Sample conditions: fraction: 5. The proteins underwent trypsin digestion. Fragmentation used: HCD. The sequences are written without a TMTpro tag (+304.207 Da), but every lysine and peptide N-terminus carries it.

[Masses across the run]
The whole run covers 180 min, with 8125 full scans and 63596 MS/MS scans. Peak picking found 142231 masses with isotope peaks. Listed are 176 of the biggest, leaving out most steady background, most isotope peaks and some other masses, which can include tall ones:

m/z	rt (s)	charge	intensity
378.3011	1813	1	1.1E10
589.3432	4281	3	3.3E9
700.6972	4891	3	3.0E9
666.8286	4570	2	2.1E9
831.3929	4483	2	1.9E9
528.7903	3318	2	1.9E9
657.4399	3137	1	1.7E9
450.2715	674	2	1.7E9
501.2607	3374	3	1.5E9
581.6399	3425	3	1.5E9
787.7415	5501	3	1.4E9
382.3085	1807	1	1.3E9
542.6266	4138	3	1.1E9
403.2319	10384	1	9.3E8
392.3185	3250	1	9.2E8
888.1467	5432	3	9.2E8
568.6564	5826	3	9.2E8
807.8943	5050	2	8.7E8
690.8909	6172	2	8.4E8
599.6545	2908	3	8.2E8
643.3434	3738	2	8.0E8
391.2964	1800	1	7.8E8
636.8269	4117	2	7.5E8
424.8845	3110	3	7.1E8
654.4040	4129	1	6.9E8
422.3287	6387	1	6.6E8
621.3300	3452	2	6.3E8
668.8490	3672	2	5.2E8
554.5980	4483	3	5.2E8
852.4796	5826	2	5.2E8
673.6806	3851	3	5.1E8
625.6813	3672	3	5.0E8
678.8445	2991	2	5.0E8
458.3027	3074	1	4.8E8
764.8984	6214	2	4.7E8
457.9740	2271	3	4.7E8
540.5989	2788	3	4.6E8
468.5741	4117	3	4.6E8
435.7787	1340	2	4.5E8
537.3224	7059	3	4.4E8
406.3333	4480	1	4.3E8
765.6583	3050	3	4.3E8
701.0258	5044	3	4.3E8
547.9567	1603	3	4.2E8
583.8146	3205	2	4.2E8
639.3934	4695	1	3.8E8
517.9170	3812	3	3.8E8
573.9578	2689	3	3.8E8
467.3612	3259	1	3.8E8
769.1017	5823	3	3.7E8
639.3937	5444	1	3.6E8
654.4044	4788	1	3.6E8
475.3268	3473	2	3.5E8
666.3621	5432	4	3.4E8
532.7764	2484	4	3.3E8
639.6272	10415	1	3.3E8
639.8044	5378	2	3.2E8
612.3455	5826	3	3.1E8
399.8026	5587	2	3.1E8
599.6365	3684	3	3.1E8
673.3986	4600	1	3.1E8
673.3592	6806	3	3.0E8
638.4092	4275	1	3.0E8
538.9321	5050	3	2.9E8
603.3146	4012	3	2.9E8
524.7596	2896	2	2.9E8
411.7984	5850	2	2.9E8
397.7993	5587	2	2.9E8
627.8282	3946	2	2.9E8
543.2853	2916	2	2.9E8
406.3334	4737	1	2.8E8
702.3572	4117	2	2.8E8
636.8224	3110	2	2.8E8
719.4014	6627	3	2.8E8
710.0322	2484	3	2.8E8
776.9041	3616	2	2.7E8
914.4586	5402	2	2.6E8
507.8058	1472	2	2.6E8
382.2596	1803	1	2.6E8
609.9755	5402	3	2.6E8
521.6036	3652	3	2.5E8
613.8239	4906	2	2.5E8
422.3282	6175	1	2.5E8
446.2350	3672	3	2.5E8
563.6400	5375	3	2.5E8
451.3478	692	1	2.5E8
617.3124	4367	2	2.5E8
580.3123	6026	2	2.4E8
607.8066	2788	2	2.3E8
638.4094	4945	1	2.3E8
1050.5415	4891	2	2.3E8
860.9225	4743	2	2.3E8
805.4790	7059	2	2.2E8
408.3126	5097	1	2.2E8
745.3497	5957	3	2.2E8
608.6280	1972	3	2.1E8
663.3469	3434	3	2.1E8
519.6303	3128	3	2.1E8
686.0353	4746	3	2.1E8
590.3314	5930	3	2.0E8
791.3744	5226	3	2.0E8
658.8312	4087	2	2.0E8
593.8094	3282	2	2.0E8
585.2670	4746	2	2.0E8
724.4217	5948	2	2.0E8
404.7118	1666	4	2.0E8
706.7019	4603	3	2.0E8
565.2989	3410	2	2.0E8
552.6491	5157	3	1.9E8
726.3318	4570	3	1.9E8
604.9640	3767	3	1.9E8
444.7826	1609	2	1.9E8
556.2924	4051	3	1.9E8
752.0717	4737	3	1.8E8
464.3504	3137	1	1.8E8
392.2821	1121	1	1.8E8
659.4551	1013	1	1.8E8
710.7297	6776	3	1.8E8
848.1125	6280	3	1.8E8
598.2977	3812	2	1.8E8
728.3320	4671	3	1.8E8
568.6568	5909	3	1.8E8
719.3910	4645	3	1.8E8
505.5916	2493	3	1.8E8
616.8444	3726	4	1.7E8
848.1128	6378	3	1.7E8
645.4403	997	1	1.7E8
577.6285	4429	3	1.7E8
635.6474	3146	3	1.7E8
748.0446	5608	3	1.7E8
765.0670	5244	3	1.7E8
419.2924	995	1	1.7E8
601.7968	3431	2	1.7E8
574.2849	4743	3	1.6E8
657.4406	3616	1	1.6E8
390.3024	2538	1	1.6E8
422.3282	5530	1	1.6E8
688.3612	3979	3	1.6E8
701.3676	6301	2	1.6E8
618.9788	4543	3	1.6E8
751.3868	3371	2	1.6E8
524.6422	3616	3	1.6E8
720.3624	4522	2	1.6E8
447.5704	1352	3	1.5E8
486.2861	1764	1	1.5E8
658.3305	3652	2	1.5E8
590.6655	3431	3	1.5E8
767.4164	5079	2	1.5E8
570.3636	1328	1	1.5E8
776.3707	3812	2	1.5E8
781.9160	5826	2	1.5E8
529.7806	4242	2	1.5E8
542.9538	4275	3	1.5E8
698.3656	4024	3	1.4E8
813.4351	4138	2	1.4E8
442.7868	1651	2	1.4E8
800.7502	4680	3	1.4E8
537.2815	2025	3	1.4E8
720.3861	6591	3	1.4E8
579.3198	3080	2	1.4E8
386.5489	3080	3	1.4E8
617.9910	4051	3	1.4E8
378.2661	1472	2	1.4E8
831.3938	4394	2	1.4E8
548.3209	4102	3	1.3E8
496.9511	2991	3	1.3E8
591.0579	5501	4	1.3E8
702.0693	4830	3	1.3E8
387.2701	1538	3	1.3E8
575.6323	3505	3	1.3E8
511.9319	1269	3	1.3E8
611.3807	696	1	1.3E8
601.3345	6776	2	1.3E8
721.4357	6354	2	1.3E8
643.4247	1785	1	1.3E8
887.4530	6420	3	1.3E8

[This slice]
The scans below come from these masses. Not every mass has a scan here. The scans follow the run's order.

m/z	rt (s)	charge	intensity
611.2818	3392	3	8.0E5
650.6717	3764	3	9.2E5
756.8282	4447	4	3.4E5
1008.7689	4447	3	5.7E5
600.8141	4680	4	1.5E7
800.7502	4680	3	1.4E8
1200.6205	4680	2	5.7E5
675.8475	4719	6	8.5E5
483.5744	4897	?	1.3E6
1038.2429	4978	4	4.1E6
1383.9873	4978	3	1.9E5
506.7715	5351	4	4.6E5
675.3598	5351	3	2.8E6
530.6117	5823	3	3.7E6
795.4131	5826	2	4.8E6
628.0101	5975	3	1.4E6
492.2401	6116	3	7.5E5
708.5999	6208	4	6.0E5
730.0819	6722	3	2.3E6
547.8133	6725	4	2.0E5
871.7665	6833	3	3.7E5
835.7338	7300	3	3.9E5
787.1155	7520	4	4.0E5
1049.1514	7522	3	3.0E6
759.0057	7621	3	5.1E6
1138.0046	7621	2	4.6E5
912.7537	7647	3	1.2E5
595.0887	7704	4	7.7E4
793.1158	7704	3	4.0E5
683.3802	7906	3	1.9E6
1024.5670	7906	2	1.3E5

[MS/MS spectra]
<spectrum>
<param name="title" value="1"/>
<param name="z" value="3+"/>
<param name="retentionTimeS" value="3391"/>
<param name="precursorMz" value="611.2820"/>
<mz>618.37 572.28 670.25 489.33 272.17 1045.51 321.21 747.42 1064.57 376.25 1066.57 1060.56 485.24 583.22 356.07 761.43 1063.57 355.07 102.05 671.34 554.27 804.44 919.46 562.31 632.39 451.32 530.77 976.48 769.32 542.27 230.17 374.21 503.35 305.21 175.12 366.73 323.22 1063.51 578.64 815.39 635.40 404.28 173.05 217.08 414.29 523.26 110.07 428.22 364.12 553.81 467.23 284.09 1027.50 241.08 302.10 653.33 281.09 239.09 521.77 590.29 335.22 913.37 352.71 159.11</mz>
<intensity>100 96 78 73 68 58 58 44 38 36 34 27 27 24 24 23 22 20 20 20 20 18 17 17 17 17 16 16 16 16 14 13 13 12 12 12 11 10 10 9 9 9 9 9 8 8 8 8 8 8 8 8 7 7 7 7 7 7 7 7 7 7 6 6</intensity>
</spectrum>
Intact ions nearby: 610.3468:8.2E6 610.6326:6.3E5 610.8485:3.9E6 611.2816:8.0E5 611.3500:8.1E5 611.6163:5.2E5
Fragment annotation:
- 175.12: y1 +R
- 272.17: y2 +P
- 583.22: y5 +GSS(ph)
- 670.25: y6 +S
- 769.32: y7 +V
- 913.37: y9 +GS
- 376.25: b1 +A
- 489.33: b2 +L
- 618.37: b3 +E
- 747.42: b4 +E
- 804.44: b5 +G
- 919.46: b6 +D
- 976.48: b7 +G
- 428.22: y4-H3PO4
- 485.24: y5-H3PO4
- 572.28: y6-H3PO4
- 671.34: y7-H3PO4
- 815.39: y9-H3PO4
- 1045.51: b8-H2O
- 173.05: internal GD
- 284.09: internal EGD-H2O
- 302.10: internal EGD
- 102.05: Imm-E
- 305.21: tag ion
Candidates, best first:
- ALEEGDGSVSGSS(ph)PR - fairly confident, 90%
- ALEEGDGSVSGS(ph)SPR - doubtful, 5%

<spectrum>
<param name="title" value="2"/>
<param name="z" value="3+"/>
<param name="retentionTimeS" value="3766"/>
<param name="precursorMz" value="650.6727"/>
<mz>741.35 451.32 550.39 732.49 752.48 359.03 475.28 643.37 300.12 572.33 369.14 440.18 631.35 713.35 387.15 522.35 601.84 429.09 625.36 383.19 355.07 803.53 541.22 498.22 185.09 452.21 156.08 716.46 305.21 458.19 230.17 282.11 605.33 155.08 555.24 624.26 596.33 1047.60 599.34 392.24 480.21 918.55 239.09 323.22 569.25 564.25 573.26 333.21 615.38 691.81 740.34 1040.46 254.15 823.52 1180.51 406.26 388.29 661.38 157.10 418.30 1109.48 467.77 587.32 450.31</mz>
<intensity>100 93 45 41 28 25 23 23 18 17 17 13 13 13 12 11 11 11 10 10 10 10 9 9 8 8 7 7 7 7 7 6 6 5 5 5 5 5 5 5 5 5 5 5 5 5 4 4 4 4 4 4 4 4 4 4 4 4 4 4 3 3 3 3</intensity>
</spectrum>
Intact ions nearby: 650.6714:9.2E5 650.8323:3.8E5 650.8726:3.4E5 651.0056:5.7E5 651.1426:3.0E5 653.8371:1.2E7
Fragment annotation:
- 451.32: y1 +K
- 550.39: y2 +V
- 752.48: y4 +TT
- 823.52: y5 +A
- 605.33: y9++
- 406.26: b1 +T
- 573.26: b2 +S(ph)
- 741.35: b4 +PA
- 1040.46: b7 +PSD
- 596.33: y9-H2O++
- 475.28: b2-H3PO4
- 555.24: b2-H2O
- 572.33: b3-H3PO4
- 643.37: b4-H3PO4
- 1109.48: b8-H2O
- 1180.51: b9-H2O
- 713.35: a4
- 157.10: internal PS-CO
- 185.09: internal PS
- 282.11: internal PSD-H2O
- 300.12: internal PSD
- 387.15: internal PSDS
- 458.19: internal PSDSA
- 305.21: tag ion
Candidates, best first:
- TS(ph)PAPSDSATTVK - confident, 99%

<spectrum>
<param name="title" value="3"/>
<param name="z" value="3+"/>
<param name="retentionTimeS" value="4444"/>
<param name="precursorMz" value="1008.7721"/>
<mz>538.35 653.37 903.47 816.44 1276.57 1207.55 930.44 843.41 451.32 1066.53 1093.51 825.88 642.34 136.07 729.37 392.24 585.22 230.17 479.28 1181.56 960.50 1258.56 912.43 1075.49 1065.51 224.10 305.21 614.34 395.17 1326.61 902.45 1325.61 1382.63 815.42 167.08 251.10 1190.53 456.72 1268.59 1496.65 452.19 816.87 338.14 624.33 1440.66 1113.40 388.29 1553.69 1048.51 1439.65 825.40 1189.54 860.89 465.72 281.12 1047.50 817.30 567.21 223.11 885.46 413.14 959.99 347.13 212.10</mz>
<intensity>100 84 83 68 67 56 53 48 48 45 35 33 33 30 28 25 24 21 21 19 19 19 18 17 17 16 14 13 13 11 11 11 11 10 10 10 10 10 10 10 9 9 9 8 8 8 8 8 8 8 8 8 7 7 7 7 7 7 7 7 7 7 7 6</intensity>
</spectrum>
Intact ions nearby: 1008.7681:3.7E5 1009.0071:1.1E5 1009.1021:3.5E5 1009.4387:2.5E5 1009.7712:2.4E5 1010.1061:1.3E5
Fragment annotation:
- 451.32: y1 +K
- 538.35: y2 +S
- 653.37: y3 +D
- 816.44: y4 +Y
- 903.47: y5 +S
- 1066.53: y6 +Y
- 1181.56: y7 +D
- 1268.59: y8 +S
- 1325.61: y9 +G
- 1382.63: y10 +G
- 1439.65: y11 +G
- 1553.69: y13 +GG
- 825.88: y14++ +P
- 392.24: b1 +S
- 479.28: b2 +S
- 642.34: b3 +Y
- 729.37: b4 +S
- 843.41: b5 +N
- 930.44: b6 +S
- 1093.51: b7 +Y
- 1207.55: b8 +N
- 885.46: y5-H2O
- 816.87: y14-H2O++
- 624.33: b3-H2O
- 825.40: b5-H2O
- 912.43: b6-H2O
- 1075.49: b7-H2O
- 1189.54: b8-H2O
- 1190.53: b8-NH3
- 1276.57: b9-H3PO4
- 614.34: a3
- 815.42: a5
- 902.45: a6
- 1065.51: a7
- 212.10: internal PGG
- 223.11: internal SY-CO
- 251.10: internal SY
- 136.07: Imm-Y
- 305.21: tag ion
- 1326.61: y9 iso1
- 1440.66: y11 iso1
Candidates, best first:
- SSYSNSYNS(ph)PGGGGGSDYSYDSK - confident, 99%

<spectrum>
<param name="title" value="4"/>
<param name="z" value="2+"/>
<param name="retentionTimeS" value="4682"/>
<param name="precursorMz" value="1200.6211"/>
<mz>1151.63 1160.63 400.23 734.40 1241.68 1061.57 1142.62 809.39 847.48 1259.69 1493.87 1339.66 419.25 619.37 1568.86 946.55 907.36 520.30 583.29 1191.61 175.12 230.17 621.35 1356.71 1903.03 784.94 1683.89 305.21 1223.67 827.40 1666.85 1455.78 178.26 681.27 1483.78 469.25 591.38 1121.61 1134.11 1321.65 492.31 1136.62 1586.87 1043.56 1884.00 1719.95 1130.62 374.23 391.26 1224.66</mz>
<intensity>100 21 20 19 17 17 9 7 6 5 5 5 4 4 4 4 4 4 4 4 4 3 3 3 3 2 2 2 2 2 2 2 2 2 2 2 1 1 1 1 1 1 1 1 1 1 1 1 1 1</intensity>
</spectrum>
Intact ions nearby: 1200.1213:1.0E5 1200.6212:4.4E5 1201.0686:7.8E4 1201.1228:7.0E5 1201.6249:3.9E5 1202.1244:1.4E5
Fragment annotation:
- 175.12: y1 +R
- 400.23: y3 +PQ
- 681.27: y5 +NS(ph)
- 907.36: y7 +PE
- 1339.66: y8 +K
- 1666.85: y11 +IVD
- 419.25: b1 +N
- 520.30: b2 +T
- 619.37: b3 +V
- 734.40: b4 +D
- 847.48: b5 +I
- 946.55: b6 +V
- 1061.57: b7 +D
- 1493.87: b8 +K
- 1719.95: b10 +PE
- 469.25: y4-H3PO4
- 583.29: y5-H3PO4
- 809.39: y7-H3PO4
- 1241.68: y8-H3PO4
- 1321.65: y8-H2O
- 621.35: y8-H3PO4++
- 1356.71: y9-H3PO4
- 1455.78: y10-H3PO4
- 1568.86: y11-H3PO4
- 784.94: y11-H3PO4++
- 1683.89: y12-H3PO4
- 1884.00: y14-H3PO4
- 1043.56: b7-H2O
- 1903.03: b12-H3PO4
- 391.26: a1
- 492.31: a2
- 591.38: a3
- 1151.63: parent-H3PO4++
- 1191.61: parent-H2O++
- 305.21: tag ion
Candidates, best first:
- NTVDIVDKPENS(ph)PQR - confident, 99%

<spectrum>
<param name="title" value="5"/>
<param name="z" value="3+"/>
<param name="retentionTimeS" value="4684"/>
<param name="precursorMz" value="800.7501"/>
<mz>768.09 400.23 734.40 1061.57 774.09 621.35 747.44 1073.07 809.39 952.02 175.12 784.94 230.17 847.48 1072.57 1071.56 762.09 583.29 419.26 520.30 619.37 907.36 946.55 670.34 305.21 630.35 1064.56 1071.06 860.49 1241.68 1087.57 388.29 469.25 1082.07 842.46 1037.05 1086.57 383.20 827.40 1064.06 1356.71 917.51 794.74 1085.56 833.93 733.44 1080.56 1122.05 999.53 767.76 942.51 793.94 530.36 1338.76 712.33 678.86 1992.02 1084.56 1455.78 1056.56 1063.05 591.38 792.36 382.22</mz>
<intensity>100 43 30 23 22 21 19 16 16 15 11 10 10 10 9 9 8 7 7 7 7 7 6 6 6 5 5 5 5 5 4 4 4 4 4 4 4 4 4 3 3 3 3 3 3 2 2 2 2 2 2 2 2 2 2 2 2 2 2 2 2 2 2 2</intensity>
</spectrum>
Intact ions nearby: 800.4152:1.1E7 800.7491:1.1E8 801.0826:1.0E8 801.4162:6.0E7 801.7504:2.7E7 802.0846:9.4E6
The same neutral mass as scan 4, at another charge and at about the same time. Recurring here: that scan's b3, b4, b5, b6, b7, y1, y3 and y7.
Fragment annotation:
- 175.12: y1 +R
- 400.23: y3 +PQ
- 907.36: y7
- 670.34: y8++ +K
- 833.93: y11++ +IVD
- 419.26: b1 +N
- 520.30: b2 +T
- 619.37: b3 +V
- 734.40: b4 +D
- 847.48: b5 +I
- 946.55: b6 +V
- 1061.57: b7 +D
- 747.44: b8++ +K
- 860.49: b10++ +PE
- 917.51: b11++ +N
- 382.22: y3-H2O
- 383.20: y3-NH3
- 469.25: y4-H3PO4
- 583.29: y5-H3PO4
- 712.33: y6-H3PO4
- 809.39: y7-H3PO4
- 1241.68: y8-H3PO4
- 621.35: y8-H3PO4++
- 1356.71: y9-H3PO4
- 678.86: y9-H3PO4++
- 1455.78: y10-H3PO4
- 784.94: y11-H3PO4++
- 942.51: y14-H3PO4++
- 952.02: b12-H3PO4++
- 591.38: a3
- 768.09: parent-H3PO4+++
- 794.74: parent-H2O+++
- 530.36: internal KP
- 305.21: tag ion
Candidates, best first:
- NTVDIVDKPENS(ph)PQR - confident, 99%

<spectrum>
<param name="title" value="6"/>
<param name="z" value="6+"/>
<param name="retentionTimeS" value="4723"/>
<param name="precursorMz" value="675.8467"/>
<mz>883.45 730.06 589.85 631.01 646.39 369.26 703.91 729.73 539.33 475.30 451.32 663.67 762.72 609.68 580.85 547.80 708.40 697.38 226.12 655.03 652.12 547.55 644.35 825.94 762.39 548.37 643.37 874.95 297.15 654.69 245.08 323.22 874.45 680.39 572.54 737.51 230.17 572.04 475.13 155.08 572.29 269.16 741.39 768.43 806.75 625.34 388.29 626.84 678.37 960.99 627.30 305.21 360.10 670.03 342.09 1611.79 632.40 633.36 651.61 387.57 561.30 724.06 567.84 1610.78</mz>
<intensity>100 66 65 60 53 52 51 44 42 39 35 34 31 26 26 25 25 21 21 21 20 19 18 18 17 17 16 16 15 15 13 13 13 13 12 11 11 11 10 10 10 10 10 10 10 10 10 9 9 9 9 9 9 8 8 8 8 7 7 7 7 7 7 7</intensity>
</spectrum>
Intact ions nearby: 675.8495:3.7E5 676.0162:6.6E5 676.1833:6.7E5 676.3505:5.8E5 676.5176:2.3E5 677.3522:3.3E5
Fragment annotation:
- 451.32: y1 +K
- 680.39: y3 +ND
- 663.67: y12+++
- 762.39: y16+++
- 737.51: b1 +K
- 369.26: b1++
- 475.30: b3++ +PD
- 539.33: b4++ +Q
- 589.85: b5++ +T
- 646.39: b6++ +L
- 703.91: b7++ +D
- 768.43: b8++ +E
- 825.94: b9++ +D
- 883.45: b10++ +D
- 580.85: b5-H2O++
- 874.45: b10-H2O++
- 155.08: internal PG
- 226.12: internal PGA
- 245.08: internal DE
- 297.15: internal PGAA
- 342.09: internal DED-H2O
- 360.10: internal DED
- 475.13: internal DEDD
- 305.21: tag ion
- 762.72: y16+++ iso1
- 874.95: b10-H2O++ iso1
Candidates, best first:
- KPDQTLDEDDPGAAPLKGS(ph)GTHM(ox)NDK - tentative, 40%
- KPDQTLDEDDPGAAPLKGSGT(ph)HM(ox)NDK - doubtful, 35%

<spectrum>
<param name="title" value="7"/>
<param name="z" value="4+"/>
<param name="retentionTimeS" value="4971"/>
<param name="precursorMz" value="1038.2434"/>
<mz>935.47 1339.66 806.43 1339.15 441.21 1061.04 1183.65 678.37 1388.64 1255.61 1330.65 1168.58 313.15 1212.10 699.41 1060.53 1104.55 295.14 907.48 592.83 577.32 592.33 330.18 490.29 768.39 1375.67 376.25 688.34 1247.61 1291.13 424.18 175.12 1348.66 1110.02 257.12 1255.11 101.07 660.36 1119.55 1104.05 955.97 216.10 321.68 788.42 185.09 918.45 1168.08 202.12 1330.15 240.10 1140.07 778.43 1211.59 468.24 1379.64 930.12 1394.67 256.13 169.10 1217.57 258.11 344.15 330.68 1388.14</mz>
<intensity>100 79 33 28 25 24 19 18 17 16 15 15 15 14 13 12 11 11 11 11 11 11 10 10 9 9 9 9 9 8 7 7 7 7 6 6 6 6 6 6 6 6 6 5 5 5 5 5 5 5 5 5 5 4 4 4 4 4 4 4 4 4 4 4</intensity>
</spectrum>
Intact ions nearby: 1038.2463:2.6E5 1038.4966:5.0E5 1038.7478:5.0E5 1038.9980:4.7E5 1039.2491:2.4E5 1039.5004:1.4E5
Fragment annotation:
- 175.12: y1 +R
- 699.41: y7
- 1183.65: y12
- 592.33: y12++
- 1388.14: y29++
- 376.25: b1 +A
- 490.29: b2 +N
- 577.32: b3 +S
- 678.37: b4 +T
- 806.43: b5 +Q
- 935.47: b6 +E
- 1119.55: b8 +PS
- 1247.61: b9 +Q
- 1375.67: b10 +Q
- 768.39: y16-H3PO4++
- 1060.53: y22-H3PO4++
- 1104.05: y23-H3PO4++
- 1168.08: y25-H3PO4++
- 1211.59: y26-H3PO4++
- 1255.11: y27-H3PO4++
- 1339.15: y29-H3PO4++
- 1379.64: y29-NH3++
- 660.36: b4-H2O
- 788.42: b5-H2O
- 918.45: b6-NH3
- 778.43: a5
- 907.48: a6
- 169.10: internal PA
- 185.09: internal PS
- 216.10: internal SQ
- 240.10: internal QE-H2O
- 256.13: internal PAS
- 257.12: internal QQ
- 258.11: internal QE
- 295.14: internal PSQ-H2O
- 313.15: internal PSQ
- 344.15: internal SQQ
- 441.21: internal PSQQ
- 101.07: Imm-Q
- 592.83: y12++ iso1
- 1061.04: y22-H3PO4++ iso1
- 1104.55: y23-H3PO4++ iso1
- 1255.61: y27-H3PO4++ iso1
- 1339.66: y29-H3PO4++ iso1
Candidates, best first:
- ANSTQEPSQQPASSGASPLSASEGPES(ph)PGSSRPSVAGLR - fairly confident, 85%

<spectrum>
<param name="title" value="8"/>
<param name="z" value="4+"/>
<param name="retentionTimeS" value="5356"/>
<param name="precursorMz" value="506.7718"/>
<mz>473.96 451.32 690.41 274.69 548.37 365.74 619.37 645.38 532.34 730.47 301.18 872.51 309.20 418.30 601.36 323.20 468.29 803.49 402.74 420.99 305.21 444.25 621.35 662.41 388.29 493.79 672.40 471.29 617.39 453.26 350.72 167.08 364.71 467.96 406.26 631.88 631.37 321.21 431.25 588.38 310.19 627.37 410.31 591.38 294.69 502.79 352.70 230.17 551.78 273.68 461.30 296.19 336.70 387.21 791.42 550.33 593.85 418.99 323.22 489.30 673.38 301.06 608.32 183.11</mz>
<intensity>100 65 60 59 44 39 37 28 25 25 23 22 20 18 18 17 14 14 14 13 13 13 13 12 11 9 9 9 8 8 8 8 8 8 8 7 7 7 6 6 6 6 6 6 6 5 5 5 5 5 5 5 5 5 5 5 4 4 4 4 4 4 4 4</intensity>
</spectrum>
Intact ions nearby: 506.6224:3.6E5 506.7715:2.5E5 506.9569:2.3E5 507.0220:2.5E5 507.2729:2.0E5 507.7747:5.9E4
Fragment annotation:
- 451.32: y1 +K
- 588.38: y2 +H
- 294.69: y2++
- 551.78: y6++
- 608.32: y7++ +L
- 406.26: b1 +T
- 621.35: b3 +TN
- 402.74: y4-H3PO4++
- 453.26: y5-H3PO4++
- 502.79: y6-H3PO4++
- 489.30: b2-H2O
- 791.42: b5-H2O
- 305.21: tag ion
Candidates, best first:
- TTNTSLVTS(ph)FHK - fairly confident, 95%

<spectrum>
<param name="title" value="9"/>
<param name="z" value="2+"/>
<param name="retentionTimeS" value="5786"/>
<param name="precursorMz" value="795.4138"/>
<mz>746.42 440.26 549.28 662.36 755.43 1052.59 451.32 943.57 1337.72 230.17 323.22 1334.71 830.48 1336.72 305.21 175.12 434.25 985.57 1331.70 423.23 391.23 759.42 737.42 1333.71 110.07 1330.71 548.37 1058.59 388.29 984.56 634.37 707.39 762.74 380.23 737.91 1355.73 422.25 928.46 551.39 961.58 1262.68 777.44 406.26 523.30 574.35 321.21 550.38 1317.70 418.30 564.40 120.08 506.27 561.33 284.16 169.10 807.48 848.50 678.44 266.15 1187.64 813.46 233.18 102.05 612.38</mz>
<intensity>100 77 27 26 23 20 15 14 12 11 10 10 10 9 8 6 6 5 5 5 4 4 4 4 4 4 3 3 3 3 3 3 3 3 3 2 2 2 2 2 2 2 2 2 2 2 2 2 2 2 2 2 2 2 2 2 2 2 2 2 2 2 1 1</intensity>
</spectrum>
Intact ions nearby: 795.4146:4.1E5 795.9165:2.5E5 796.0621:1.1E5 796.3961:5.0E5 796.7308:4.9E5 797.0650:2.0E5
Fragment annotation:
- 175.12: y1 +R
- 440.26: y4 +PPA
- 928.46: y8
- 434.25: b1 +E
- 549.28: b2 +D
- 662.36: b3 +L
- 759.42: b4 +P
- 422.25: y4-H2O
- 423.23: y4-NH3
- 523.30: y5-H3PO4
- 830.48: y8-H3PO4
- 943.57: y9-H3PO4
- 1058.59: y10-H3PO4
- 1052.59: b7-H3PO4
- 406.26: a1
- 634.37: a3
- 746.42: parent-H3PO4++
- 169.10: internal PA
- 266.15: internal PPA
- 102.05: Imm-E
- 305.21: tag ion
Candidates, best first:
- EDLPPLT(ph)PPAR - confident, 99%

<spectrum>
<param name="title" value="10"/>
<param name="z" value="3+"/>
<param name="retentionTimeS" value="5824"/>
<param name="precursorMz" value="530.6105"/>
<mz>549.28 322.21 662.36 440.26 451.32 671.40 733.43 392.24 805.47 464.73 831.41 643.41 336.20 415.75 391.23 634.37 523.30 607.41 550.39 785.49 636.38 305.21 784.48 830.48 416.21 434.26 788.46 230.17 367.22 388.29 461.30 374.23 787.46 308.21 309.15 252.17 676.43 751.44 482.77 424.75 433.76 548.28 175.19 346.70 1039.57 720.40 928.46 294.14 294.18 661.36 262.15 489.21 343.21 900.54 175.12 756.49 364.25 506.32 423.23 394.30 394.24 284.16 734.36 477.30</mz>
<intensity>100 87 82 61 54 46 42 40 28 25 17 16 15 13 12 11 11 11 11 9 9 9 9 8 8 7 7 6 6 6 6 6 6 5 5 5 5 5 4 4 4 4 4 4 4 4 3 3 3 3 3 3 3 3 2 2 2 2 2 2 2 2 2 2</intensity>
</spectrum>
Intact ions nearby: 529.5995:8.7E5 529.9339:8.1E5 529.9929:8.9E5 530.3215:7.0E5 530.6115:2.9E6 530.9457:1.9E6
Same neutral mass as scan 9, at another charge. Recurring here: scan 9's b1, b2, b3, y1, y4 and y8.
Fragment annotation:
- 175.12: y1 +R
- 343.21: y3 +PA
- 440.26: y4 +P
- 734.36: y6 +LT(ph)
- 831.41: y7 +P
- 416.21: y7++
- 928.46: y8 +P
- 464.73: y8++
- 434.26: b1 +E
- 549.28: b2 +D
- 662.36: b3 +L
- 423.23: y4-NH3
- 523.30: y5-H3PO4
- 262.15: y5-H3PO4++
- 636.38: y6-H3PO4
- 733.43: y7-H3PO4
- 367.22: y7-H3PO4++
- 830.48: y8-H3PO4
- 415.75: y8-H3PO4++
- 634.37: a3
- 489.21: internal PPLT(ph)
- 305.21: tag ion
Candidates, best first:
- EDLPPLT(ph)PPAR - confident, 99%

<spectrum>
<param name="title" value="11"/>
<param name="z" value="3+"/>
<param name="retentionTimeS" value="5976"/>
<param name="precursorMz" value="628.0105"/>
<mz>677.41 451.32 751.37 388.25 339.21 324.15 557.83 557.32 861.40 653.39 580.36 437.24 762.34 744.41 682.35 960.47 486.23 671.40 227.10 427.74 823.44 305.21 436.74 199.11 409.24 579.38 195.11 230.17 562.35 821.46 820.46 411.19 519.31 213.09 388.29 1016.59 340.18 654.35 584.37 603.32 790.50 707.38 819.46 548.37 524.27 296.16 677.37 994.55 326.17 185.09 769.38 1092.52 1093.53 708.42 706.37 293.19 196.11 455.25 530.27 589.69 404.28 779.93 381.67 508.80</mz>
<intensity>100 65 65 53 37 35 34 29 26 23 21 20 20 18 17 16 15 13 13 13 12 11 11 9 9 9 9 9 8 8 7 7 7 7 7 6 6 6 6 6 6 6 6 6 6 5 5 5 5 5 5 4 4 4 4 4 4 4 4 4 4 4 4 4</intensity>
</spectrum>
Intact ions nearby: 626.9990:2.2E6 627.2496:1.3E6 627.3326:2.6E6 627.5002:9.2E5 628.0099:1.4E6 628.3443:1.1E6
Fragment annotation:
- 451.32: y1 +K
- 580.36: y2 +E
- 677.41: y3 +P
- 339.21: y3++
- 790.50: y4 +L
- 1016.59: y6 +PE
- 508.80: y6++
- 557.32: y7++ +P
- 486.23: b1 +T(ph)
- 682.35: b3 +PV
- 769.38: b4 +S
- 1092.52: b7 +PPE
- 562.35: y2-H2O
- 584.37: b3-H3PO4
- 671.40: b4-H3PO4
- 751.37: b4-H2O
- 994.55: b7-H3PO4
- 654.35: a3
- 185.09: internal SP
- 195.11: internal PP
- 199.11: internal PE-CO
- 227.10: internal PE
- 324.15: internal PPE
- 340.18: internal PEL
- 411.19: internal SPPE
- 437.24: internal PPEL
- 305.21: tag ion
- 557.83: y7++ iso1
- 1093.53: b7 iso1
Candidates, best first:
- T(ph)PVSPPELPEK - confident, 99%

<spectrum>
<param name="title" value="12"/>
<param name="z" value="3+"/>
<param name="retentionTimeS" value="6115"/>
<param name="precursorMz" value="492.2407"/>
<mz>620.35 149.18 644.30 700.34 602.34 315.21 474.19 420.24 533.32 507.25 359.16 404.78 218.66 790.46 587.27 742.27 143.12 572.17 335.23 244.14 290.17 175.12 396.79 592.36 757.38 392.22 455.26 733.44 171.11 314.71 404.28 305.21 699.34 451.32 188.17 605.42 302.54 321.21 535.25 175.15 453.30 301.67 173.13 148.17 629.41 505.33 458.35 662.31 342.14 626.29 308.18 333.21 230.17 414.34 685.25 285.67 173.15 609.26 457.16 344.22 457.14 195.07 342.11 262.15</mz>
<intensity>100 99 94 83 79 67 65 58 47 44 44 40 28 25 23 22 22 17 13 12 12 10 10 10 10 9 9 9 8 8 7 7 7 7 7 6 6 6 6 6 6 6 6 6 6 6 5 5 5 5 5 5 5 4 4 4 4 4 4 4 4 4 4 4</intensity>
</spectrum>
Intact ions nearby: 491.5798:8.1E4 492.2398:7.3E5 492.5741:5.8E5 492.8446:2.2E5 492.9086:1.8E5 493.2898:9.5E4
Fragment annotation:
- 175.12: y1 +R
- 342.11: y2 +S(ph)
- 457.14: y3 +D
- 572.17: y4 +D
- 685.25: y5 +L
- 742.27: y6 +G
- 420.24: b1 +D
- 533.32: b2 +L
- 620.35: b3 +S
- 733.44: b4 +L
- 790.46: b5 +G
- 244.14: y2-H3PO4
- 359.16: y3-H3PO4
- 474.19: y4-H3PO4
- 587.27: y5-H3PO4
- 644.30: y6-H3PO4
- 757.38: y7-H3PO4
- 602.34: b3-H2O
- 505.33: a2
- 592.36: a3
- 143.12: internal LG-CO
- 171.11: internal LG
- 305.21: tag ion
Candidates, best first:
- DLSLGLDDS(ph)R - confident, 99%

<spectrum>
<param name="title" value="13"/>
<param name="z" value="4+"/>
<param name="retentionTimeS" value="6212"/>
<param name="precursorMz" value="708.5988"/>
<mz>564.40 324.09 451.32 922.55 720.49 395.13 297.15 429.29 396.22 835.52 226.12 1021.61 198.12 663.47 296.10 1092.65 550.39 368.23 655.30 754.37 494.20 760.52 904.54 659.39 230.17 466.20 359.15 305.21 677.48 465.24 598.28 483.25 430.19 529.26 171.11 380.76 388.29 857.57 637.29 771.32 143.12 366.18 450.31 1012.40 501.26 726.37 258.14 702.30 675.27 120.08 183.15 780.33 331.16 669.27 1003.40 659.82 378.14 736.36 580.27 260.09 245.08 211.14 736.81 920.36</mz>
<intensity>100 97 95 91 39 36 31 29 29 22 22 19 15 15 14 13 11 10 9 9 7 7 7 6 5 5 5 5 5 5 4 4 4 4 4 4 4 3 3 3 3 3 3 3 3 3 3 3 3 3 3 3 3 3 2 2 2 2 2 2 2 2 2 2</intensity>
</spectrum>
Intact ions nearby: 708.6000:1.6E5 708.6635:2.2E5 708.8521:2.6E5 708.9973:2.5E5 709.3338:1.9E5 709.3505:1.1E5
Fragment annotation:
- 451.32: y1 +K
- 564.40: y2 +L
- 677.48: y3 +I
- 702.30: b9++
- 920.36: b13++
- 736.81: b10-H2O++
- 780.33: b11-H2O++
- 1012.40: b15-H2O++
- 305.21: tag ion
Candidates, best first:
- ERSDS(ph)LDTDSSM(ox)DTTLILK - doubtful, 30%
- ERSDSLDT(ph)DSSM(ox)DTTLILK - doubtful, 15%
- ERS(ph)DSLDTDSSM(ox)DTTLILK - doubtful, 10%
- ERSDSLDTDS(ph)SM(ox)DTTLILK - doubtful, 5%

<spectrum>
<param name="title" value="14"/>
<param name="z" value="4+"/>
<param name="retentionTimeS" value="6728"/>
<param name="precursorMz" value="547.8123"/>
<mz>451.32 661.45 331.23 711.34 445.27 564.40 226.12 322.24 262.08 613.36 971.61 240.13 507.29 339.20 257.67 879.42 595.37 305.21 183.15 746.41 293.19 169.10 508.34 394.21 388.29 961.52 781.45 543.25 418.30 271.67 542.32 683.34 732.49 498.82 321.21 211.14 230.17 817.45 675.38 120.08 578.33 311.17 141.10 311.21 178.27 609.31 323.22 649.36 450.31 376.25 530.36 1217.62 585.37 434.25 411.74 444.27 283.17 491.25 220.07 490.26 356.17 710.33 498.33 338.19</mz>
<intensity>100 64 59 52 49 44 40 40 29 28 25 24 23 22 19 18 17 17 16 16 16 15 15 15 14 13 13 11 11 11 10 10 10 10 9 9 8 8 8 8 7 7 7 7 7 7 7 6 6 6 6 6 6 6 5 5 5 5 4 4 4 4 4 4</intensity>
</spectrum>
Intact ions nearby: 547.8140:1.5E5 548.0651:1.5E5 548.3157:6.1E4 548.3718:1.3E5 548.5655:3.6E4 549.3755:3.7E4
Fragment annotation:
- 451.32: y1 +K
- 564.40: y2 +L
- 661.45: y3 +P
- 331.23: y3++
- 732.49: y4 +A
- 971.61: y7 +PAA
- 376.25: b1 +A
- 543.25: b2 +S(ph)
- 711.34: b4 +PA
- 879.42: b6 +PA
- 1217.62: b9 +PQI
- 445.27: b2-H3PO4
- 542.32: b3-H3PO4
- 613.36: b4-H3PO4
- 781.45: b6-H3PO4
- 683.34: a4
- 141.10: internal PA-CO
- 169.10: internal PA
- 183.15: internal IP-CO
- 211.14: internal IP
- 226.12: internal PQ
- 240.13: internal APA
- 311.17: internal PAAA
- 339.20: internal PQI
- 394.21: internal PAPQ
- 507.29: internal PAPQI
- 578.33: internal PQIPAA
- 305.21: tag ion
Candidates, best first:
- AS(ph)PAPAPQIPAAAPLK - confident, 99%

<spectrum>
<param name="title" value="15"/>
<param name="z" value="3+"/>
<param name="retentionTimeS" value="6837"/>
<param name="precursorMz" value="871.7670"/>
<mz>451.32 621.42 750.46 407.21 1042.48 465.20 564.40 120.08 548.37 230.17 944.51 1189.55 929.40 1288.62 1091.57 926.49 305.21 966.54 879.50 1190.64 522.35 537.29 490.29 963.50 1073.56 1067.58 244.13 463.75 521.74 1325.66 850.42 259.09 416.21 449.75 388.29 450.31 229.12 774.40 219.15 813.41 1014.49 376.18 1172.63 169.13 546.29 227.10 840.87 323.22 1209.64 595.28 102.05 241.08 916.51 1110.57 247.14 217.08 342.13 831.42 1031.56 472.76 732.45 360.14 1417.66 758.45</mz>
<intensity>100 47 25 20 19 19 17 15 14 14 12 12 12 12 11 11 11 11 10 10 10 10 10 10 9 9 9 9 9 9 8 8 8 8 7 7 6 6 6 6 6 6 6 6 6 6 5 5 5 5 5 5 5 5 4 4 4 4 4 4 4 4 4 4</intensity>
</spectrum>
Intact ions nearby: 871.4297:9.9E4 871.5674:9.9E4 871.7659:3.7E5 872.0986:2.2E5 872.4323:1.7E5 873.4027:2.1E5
Fragment annotation:
- 451.32: y1 +K
- 564.40: y2 +L
- 621.42: y3 +G
- 750.46: y4 +E
- 879.50: y5 +E
- 966.54: y6 +S
- 1067.58: y7 +T
- 1325.66: y9 +EE
- 490.29: b2 +GQ
- 929.40: b6
- 1042.48: b7 +L
- 1189.55: b8 +F
- 1288.62: b9 +V
- 1417.66: b10 +E
- 732.45: y4-H2O
- 774.40: b5-H3PO4
- 831.42: b6-H3PO4
- 944.51: b7-H3PO4
- 1091.57: b8-H3PO4
- 1190.64: b9-H3PO4
- 1014.49: a7
- 217.08: internal SE
- 219.15: internal FV-CO
- 229.12: internal VE
- 241.08: internal EE-H2O
- 247.14: internal FV
- 259.09: internal EE
- 342.13: internal EET-H2O
- 360.14: internal EET
- 376.18: internal FVE
- 102.05: Imm-E
- 120.08: Imm-F
- 305.21: tag ion
Candidates, best first:
- GQSS(ph)QGLFVEETSEEGLK - tentative, 55%
- GQS(ph)SQGLFVEETSEEGLK - tentative, 45%

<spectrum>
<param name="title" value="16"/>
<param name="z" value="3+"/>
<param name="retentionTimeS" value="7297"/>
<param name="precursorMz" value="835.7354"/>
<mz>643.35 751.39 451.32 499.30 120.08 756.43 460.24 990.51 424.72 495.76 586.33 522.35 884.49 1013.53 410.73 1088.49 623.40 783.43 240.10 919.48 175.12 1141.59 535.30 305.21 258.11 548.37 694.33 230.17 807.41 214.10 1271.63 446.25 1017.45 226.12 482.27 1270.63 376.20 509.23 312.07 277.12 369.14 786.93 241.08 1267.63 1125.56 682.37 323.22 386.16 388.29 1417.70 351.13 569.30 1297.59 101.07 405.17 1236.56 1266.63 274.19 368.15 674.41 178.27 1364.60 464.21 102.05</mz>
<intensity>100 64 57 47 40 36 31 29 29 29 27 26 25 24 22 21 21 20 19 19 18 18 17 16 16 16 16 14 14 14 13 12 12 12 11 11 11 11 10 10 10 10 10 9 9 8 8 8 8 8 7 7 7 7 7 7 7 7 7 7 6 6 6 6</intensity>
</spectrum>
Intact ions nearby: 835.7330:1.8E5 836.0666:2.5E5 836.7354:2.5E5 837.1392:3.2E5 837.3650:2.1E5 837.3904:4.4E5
Fragment annotation:
- 175.12: y1 +R
- 274.19: y2 +V
- 499.30: y4 +PQ
- 586.33: y5 +S
- 643.35: y6 +G
- 756.43: y7 +L
- 884.49: y8 +Q
- 1013.53: y9 +E
- 1141.59: y10 +Q
- 1270.63: y11 +E
- 1417.70: y12 +F
- 535.30: b2 +TE
- 682.37: b3 +F
- 1017.45: b6 +S(ph)PA
- 1088.49: b7 +A
- 1364.60: b9 +FE
- 482.27: y4-NH3
- 569.30: y5-NH3
- 751.39: b4-H3PO4
- 919.48: b6-H3PO4
- 990.51: b7-H3PO4
- 1266.63: b9-H3PO4
- 226.12: internal PQ
- 240.10: internal EQ-H2O
- 258.11: internal EQ
- 277.12: internal EF
- 368.15: internal QEQ-H2O
- 386.16: internal QEQ
- 405.17: internal FEQ
- 101.07: Imm-Q
- 102.05: Imm-E
- 120.08: Imm-F
- 305.21: tag ion
- 1267.63: b9-H3PO4 iso1
- 1271.63: y11 iso1
Candidates, best first:
- TEFS(ph)PAAFEQEQLGSPQVR - confident, 99%

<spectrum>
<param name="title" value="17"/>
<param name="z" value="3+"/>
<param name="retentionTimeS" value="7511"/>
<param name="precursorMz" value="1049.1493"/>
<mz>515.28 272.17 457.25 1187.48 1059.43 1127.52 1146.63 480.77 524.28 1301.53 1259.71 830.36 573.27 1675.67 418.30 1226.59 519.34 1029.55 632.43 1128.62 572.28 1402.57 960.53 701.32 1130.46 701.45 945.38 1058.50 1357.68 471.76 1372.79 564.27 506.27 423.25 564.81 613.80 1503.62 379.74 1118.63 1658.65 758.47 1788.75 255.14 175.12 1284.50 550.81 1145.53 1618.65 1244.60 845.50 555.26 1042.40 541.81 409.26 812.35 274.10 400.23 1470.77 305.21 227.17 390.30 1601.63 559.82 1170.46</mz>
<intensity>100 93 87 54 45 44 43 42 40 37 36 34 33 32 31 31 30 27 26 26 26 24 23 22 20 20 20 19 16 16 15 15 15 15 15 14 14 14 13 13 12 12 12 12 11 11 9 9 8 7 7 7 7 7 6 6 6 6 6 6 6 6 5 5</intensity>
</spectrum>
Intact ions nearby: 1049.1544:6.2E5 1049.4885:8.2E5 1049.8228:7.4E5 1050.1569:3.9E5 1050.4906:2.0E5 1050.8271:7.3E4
Fragment annotation:
- 175.12: y1 +R
- 272.17: y2 +P
- 400.23: y3 +Q
- 457.25: y4 +G
- 572.28: y5 +D
- 701.32: y6 +E
- 830.36: y7 +E
- 945.38: y8 +D
- 1059.43: y9 +N
- 1130.46: y10 +A
- 1187.48: y11 +G
- 1301.53: y12 +N
- 1402.57: y13 +T
- 1503.62: y14 +T
- 1618.65: y15 +D
- 1675.67: y16 +G
- 1788.75: y17 +L
- 418.30: b1 +L
- 519.34: b2 +T
- 632.43: b3 +L
- 1058.50: b7
- 1145.53: b8 +S
- 1244.60: b9 +V
- 1357.68: b10 +I
- 1470.77: b11 +L
- 255.14: y2-NH3
- 812.35: y7-H2O
- 1042.40: y9-NH3
- 1170.46: y11-NH3
- 1284.50: y12-NH3
- 1601.63: y15-NH3
- 1658.65: y16-NH3
- 701.45: b4-H3PO4
- 758.47: b5-H3PO4
- 845.50: b6-H3PO4
- 960.53: b7-H3PO4
- 1127.52: b8-H2O
- 1146.63: b9-H3PO4
- 1226.59: b9-H2O
- 1259.71: b10-H3PO4
- 1372.79: b11-H3PO4
- 390.30: a1
- 227.17: internal IL
- 274.10: internal GDT
- 305.21: tag ion
Candidates, best first:
- LTLS(ph)GSDSVILGDTTNGANDEEDGQPR - fairly confident, 90%
- LTLSGS(ph)DSVILGDTTNGANDEEDGQPR - doubtful, 5%

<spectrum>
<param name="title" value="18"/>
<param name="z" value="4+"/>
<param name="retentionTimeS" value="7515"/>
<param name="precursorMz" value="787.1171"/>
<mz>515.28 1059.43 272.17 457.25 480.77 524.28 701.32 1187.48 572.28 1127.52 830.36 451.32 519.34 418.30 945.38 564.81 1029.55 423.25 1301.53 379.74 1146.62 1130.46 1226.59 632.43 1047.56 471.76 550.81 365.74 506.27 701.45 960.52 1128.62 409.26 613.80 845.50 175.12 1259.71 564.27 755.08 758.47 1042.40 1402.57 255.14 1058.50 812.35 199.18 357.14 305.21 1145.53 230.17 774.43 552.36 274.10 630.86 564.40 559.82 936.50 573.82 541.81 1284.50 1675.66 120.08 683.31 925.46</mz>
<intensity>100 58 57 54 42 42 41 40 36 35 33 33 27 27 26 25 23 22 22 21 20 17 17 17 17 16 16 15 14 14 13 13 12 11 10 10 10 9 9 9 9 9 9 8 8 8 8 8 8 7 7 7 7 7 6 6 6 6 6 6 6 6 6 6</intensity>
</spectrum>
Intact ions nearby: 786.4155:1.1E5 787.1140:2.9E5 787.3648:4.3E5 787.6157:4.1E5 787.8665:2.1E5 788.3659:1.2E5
The same neutral mass as scan 17, in a different charge state and at about the same time. The peaks in common include that scan's y7, y8, y9, y10, y11, y12, y13 and y16.
Fragment annotation:
- 175.12: y1 +R
- 272.17: y2 +P
- 457.25: y4 +GQ
- 572.28: y5 +D
- 701.32: y6 +E
- 830.36: y7 +E
- 945.38: y8 +D
- 1059.43: y9 +N
- 1130.46: y10 +A
- 1187.48: y11 +G
- 1301.53: y12 +N
- 1402.57: y13 +T
- 1675.66: y16 +GDT
- 418.30: b1 +L
- 519.34: b2 +T
- 632.43: b3 +L
- 1058.50: b7
- 1145.53: b8 +S
- 255.14: y2-NH3
- 683.31: y6-H2O
- 812.35: y7-H2O
- 1042.40: y9-NH3
- 1284.50: y12-NH3
- 701.45: b4-H3PO4
- 758.47: b5-H3PO4
- 845.50: b6-H3PO4
- 925.46: b6-H2O
- 960.52: b7-H3PO4
- 1047.56: b8-H3PO4
- 1127.52: b8-H2O
- 1146.62: b9-H3PO4
- 1226.59: b9-H2O
- 1259.71: b10-H3PO4
- 274.10: internal GDT
- 305.21: tag ion
Candidates, best first:
- LTLS(ph)GSDSVILGDTTNGANDEEDGQPR - confident, 98%

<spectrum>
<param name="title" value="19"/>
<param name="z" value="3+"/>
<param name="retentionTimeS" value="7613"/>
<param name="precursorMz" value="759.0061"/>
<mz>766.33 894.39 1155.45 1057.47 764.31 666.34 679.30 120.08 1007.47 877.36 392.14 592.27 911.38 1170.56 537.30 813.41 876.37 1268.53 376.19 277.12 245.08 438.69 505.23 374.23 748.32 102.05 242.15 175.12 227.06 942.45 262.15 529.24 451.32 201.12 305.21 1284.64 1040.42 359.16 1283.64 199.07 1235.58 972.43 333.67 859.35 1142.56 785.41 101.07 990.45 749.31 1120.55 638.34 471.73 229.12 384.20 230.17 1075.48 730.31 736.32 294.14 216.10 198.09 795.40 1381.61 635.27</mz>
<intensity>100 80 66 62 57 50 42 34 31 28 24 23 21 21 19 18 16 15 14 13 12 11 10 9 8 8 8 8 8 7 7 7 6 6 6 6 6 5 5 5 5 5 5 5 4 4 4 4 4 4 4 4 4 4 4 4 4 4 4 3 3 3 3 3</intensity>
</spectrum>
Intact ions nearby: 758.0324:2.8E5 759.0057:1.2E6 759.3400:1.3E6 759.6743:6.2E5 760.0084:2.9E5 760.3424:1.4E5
Fragment annotation:
- 175.12: y1 +R
- 262.15: y2 +S
- 376.19: y3 +N
- 505.23: y4 +E
- 592.27: y5 +S
- 679.30: y6 +S
- 766.33: y7 +S
- 894.39: y8 +Q
- 1007.47: y9 +L
- 1120.55: y10 +L
- 1235.58: y11 +D
- 635.27: b2 +S(ph)Y
- 764.31: b3 +E
- 911.38: b4 +F
- 1040.42: b5 +E
- 1155.45: b6 +D
- 1268.53: b7 +L
- 1381.61: b8 +L
- 359.16: y3-NH3
- 748.32: y7-H2O
- 876.37: y8-H2O
- 877.36: y8-NH3
- 438.69: y8-H2O++
- 990.45: y9-NH3
- 537.30: b2-H3PO4
- 666.34: b3-H3PO4
- 813.41: b4-H3PO4
- 942.45: b5-H3PO4
- 1057.47: b6-H3PO4
- 1170.56: b7-H3PO4
- 1283.64: b8-H3PO4
- 736.32: a3
- 198.09: internal QS-H2O
- 201.12: internal DL-CO
- 216.10: internal QS
- 227.06: internal ED-H2O
- 229.12: internal DL
- 242.15: internal LQ
- 245.08: internal ED
- 277.12: internal EF
- 392.14: internal FED
- 101.07: Imm-Q
- 102.05: Imm-E
- 120.08: Imm-F
- 305.21: tag ion
- 1284.64: b8-H3PO4 iso1
Candidates, best first:
- S(ph)YEFEDLLQSSSENSR - confident, 99%

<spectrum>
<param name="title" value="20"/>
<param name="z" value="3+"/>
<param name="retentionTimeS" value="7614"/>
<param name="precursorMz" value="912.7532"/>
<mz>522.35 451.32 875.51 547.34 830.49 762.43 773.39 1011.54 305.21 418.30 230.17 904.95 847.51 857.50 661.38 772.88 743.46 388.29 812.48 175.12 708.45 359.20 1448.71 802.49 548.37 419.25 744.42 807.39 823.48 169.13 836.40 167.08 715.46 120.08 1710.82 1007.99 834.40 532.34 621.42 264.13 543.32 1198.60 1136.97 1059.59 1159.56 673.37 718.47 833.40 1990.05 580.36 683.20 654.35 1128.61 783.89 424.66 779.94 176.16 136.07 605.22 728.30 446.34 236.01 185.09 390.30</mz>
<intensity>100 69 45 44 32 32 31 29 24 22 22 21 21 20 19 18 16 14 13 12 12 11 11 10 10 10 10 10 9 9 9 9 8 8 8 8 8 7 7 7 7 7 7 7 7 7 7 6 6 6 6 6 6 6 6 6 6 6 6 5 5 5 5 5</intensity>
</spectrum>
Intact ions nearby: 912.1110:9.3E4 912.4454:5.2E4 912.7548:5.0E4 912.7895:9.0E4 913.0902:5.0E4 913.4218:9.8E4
Fragment annotation:
- 451.32: y1 +K
- 522.35: y2 +A
- 621.42: y3 +V
- 708.45: y4 +S
- 823.48: y5 +D
- 419.25: b1 +N
- 532.34: b2 +L
- 661.38: b3 +E
- 762.43: b4 +T
- 875.51: b5 +L
- 1059.59: b7 +PS
- 744.42: b4-H2O
- 857.50: b5-H2O
- 847.51: a5
- 120.08: Imm-F
- 305.21: tag ion
Candidates, best first:
- NLETLPSFS(ph)S(ph)DEEDSVAK - fairly confident, 85%
- NLETLPS(ph)FS(ph)SDEEDSVAK - doubtful, 5%

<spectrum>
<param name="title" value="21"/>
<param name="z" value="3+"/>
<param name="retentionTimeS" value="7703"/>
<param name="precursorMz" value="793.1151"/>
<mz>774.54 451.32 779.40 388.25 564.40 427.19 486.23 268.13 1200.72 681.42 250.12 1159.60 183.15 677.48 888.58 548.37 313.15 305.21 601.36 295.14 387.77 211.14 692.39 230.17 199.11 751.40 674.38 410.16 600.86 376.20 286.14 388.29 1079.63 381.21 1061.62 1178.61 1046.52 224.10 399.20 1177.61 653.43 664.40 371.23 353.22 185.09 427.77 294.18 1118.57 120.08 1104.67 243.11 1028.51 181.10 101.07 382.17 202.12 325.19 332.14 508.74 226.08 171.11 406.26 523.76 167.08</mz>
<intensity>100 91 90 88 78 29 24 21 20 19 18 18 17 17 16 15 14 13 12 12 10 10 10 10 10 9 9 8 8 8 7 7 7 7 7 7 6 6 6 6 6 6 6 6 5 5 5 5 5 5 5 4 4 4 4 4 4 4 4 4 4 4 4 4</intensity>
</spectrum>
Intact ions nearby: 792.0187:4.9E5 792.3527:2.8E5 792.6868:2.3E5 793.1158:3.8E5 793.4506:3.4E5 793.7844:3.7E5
Fragment annotation:
- 451.32: y1 +K
- 564.40: y2 +L
- 677.48: y3 +I
- 774.54: y4 +P
- 387.77: y4++
- 888.58: y5 +N
- 1200.72: y8 +PSQ
- 600.86: y8++
- 486.23: b1 +T(ph)
- 779.40: b4 +PPV
- 1177.61: b8
- 681.42: b4-H3PO4
- 1046.52: b7-H2O
- 1079.63: b8-H3PO4
- 1159.60: b8-H2O
- 751.40: a4
- 167.08: internal PS-H2O
- 171.11: internal PT-CO
- 181.10: internal PT-H2O
- 183.15: internal LP-CO
- 185.09: internal PS
- 199.11: internal PT
- 211.14: internal LP
- 243.11: internal QN
- 268.13: internal PTS-H2O
- 286.14: internal PTS
- 294.18: internal PPV
- 295.14: internal PSQ-H2O
- 313.15: internal PSQ
- 325.19: internal NPI
- 427.19: internal PSQN
- 101.07: Imm-Q
- 305.21: tag ion
- 1178.61: b8 iso1
Candidates, best first:
- T(ph)PPVPTSLPSQNPILK - confident, 99%

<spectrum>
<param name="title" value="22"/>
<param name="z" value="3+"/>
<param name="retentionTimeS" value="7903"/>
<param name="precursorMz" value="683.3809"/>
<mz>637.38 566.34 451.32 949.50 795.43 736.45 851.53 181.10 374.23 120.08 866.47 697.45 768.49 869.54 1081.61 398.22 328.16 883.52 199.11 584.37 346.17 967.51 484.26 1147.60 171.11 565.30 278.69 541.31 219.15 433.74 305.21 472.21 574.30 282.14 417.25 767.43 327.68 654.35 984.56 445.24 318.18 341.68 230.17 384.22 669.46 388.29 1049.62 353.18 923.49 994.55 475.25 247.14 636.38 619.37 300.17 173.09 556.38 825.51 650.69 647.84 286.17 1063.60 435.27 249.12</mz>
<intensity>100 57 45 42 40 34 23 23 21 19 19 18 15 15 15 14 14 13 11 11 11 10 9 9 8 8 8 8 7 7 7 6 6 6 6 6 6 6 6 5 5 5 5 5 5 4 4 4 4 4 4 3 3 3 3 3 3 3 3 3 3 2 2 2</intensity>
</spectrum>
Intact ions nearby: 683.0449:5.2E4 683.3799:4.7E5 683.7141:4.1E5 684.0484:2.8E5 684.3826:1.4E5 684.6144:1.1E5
Fragment annotation:
- 451.32: y1 +K
- 566.34: y2 +D
- 637.38: y3 +A
- 736.45: y4 +V
- 883.52: y5 +F
- 984.56: y6 +T
- 1081.61: y7 +P
- 541.31: y7++
- 472.21: b1 +S(ph)
- 795.43: b4 +PLI
- 866.47: b5 +A
- 967.51: b6 +T
- 619.37: y3-H2O
- 1063.60: y7-H2O
- 584.37: b3-H3PO4
- 697.45: b4-H3PO4
- 768.49: b5-H3PO4
- 869.54: b6-H3PO4
- 949.50: b6-H2O
- 1147.60: b8-H2O
- 654.35: a3
- 767.43: a4
- 171.11: internal VA
- 173.09: internal AT
- 181.10: internal TP-H2O
- 199.11: internal TP
- 219.15: internal FV-CO
- 247.14: internal FV
- 249.12: internal TF
- 286.17: internal IAT
- 318.18: internal FVA
- 328.16: internal PTF-H2O
- 346.17: internal PTF
- 445.24: internal PTFV
- 120.08: Imm-F
- 305.21: tag ion
Candidates, best first:
- S(ph)PLIATPTFVADK - confident, 99%

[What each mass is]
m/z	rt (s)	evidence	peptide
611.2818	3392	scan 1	ALEEGDGSVSGSS(ph)PR (site uncertain)
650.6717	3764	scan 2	TS(ph)PAPSDSATTVK
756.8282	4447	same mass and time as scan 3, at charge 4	SSYSNSYNS(ph)PGGGGGSDYSYDSK
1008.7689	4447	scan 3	SSYSNSYNS(ph)PGGGGGSDYSYDSK
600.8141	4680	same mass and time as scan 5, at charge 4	NTVDIVDKPENS(ph)PQR
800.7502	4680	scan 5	NTVDIVDKPENS(ph)PQR
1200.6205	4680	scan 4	NTVDIVDKPENS(ph)PQR
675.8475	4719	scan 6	KPDQTLDEDDPGAAPLKGS(ph)GTHM(ox)NDK (only a guess)
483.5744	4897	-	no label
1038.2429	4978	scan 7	ANSTQEPSQQPASSGASPLSASEGPES(ph)PGSSRPSVAGLR
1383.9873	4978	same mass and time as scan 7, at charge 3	ANSTQEPSQQPASSGASPLSASEGPES(ph)PGSSRPSVAGLR
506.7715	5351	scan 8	TTNTSLVTS(ph)FHK
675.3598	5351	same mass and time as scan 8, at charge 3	TTNTSLVTS(ph)FHK
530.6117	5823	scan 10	EDLPPLT(ph)PPAR
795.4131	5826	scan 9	EDLPPLT(ph)PPAR
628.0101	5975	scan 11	T(ph)PVSPPELPEK
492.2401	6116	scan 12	DLSLGLDDS(ph)R
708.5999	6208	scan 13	ERSDS(ph)LDTDSSM(ox)DTTLILK (only a guess)
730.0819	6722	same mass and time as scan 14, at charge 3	AS(ph)PAPAPQIPAAAPLK
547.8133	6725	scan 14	AS(ph)PAPAPQIPAAAPLK
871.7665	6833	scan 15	GQSS(ph)QGLFVEETSEEGLK (site uncertain)
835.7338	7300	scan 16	TEFS(ph)PAAFEQEQLGSPQVR
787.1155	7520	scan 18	LTLS(ph)GSDSVILGDTTNGANDEEDGQPR
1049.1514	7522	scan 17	LTLS(ph)GSDSVILGDTTNGANDEEDGQPR (site uncertain)
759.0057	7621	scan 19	S(ph)YEFEDLLQSSSENSR
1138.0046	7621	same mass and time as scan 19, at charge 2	S(ph)YEFEDLLQSSSENSR
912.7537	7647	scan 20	NLETLPSFS(ph)S(ph)DEEDSVAK (site uncertain)
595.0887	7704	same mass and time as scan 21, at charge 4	T(ph)PPVPTSLPSQNPILK
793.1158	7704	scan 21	T(ph)PPVPTSLPSQNPILK
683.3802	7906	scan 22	S(ph)PLIATPTFVADK
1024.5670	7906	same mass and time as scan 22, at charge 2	S(ph)PLIATPTFVADK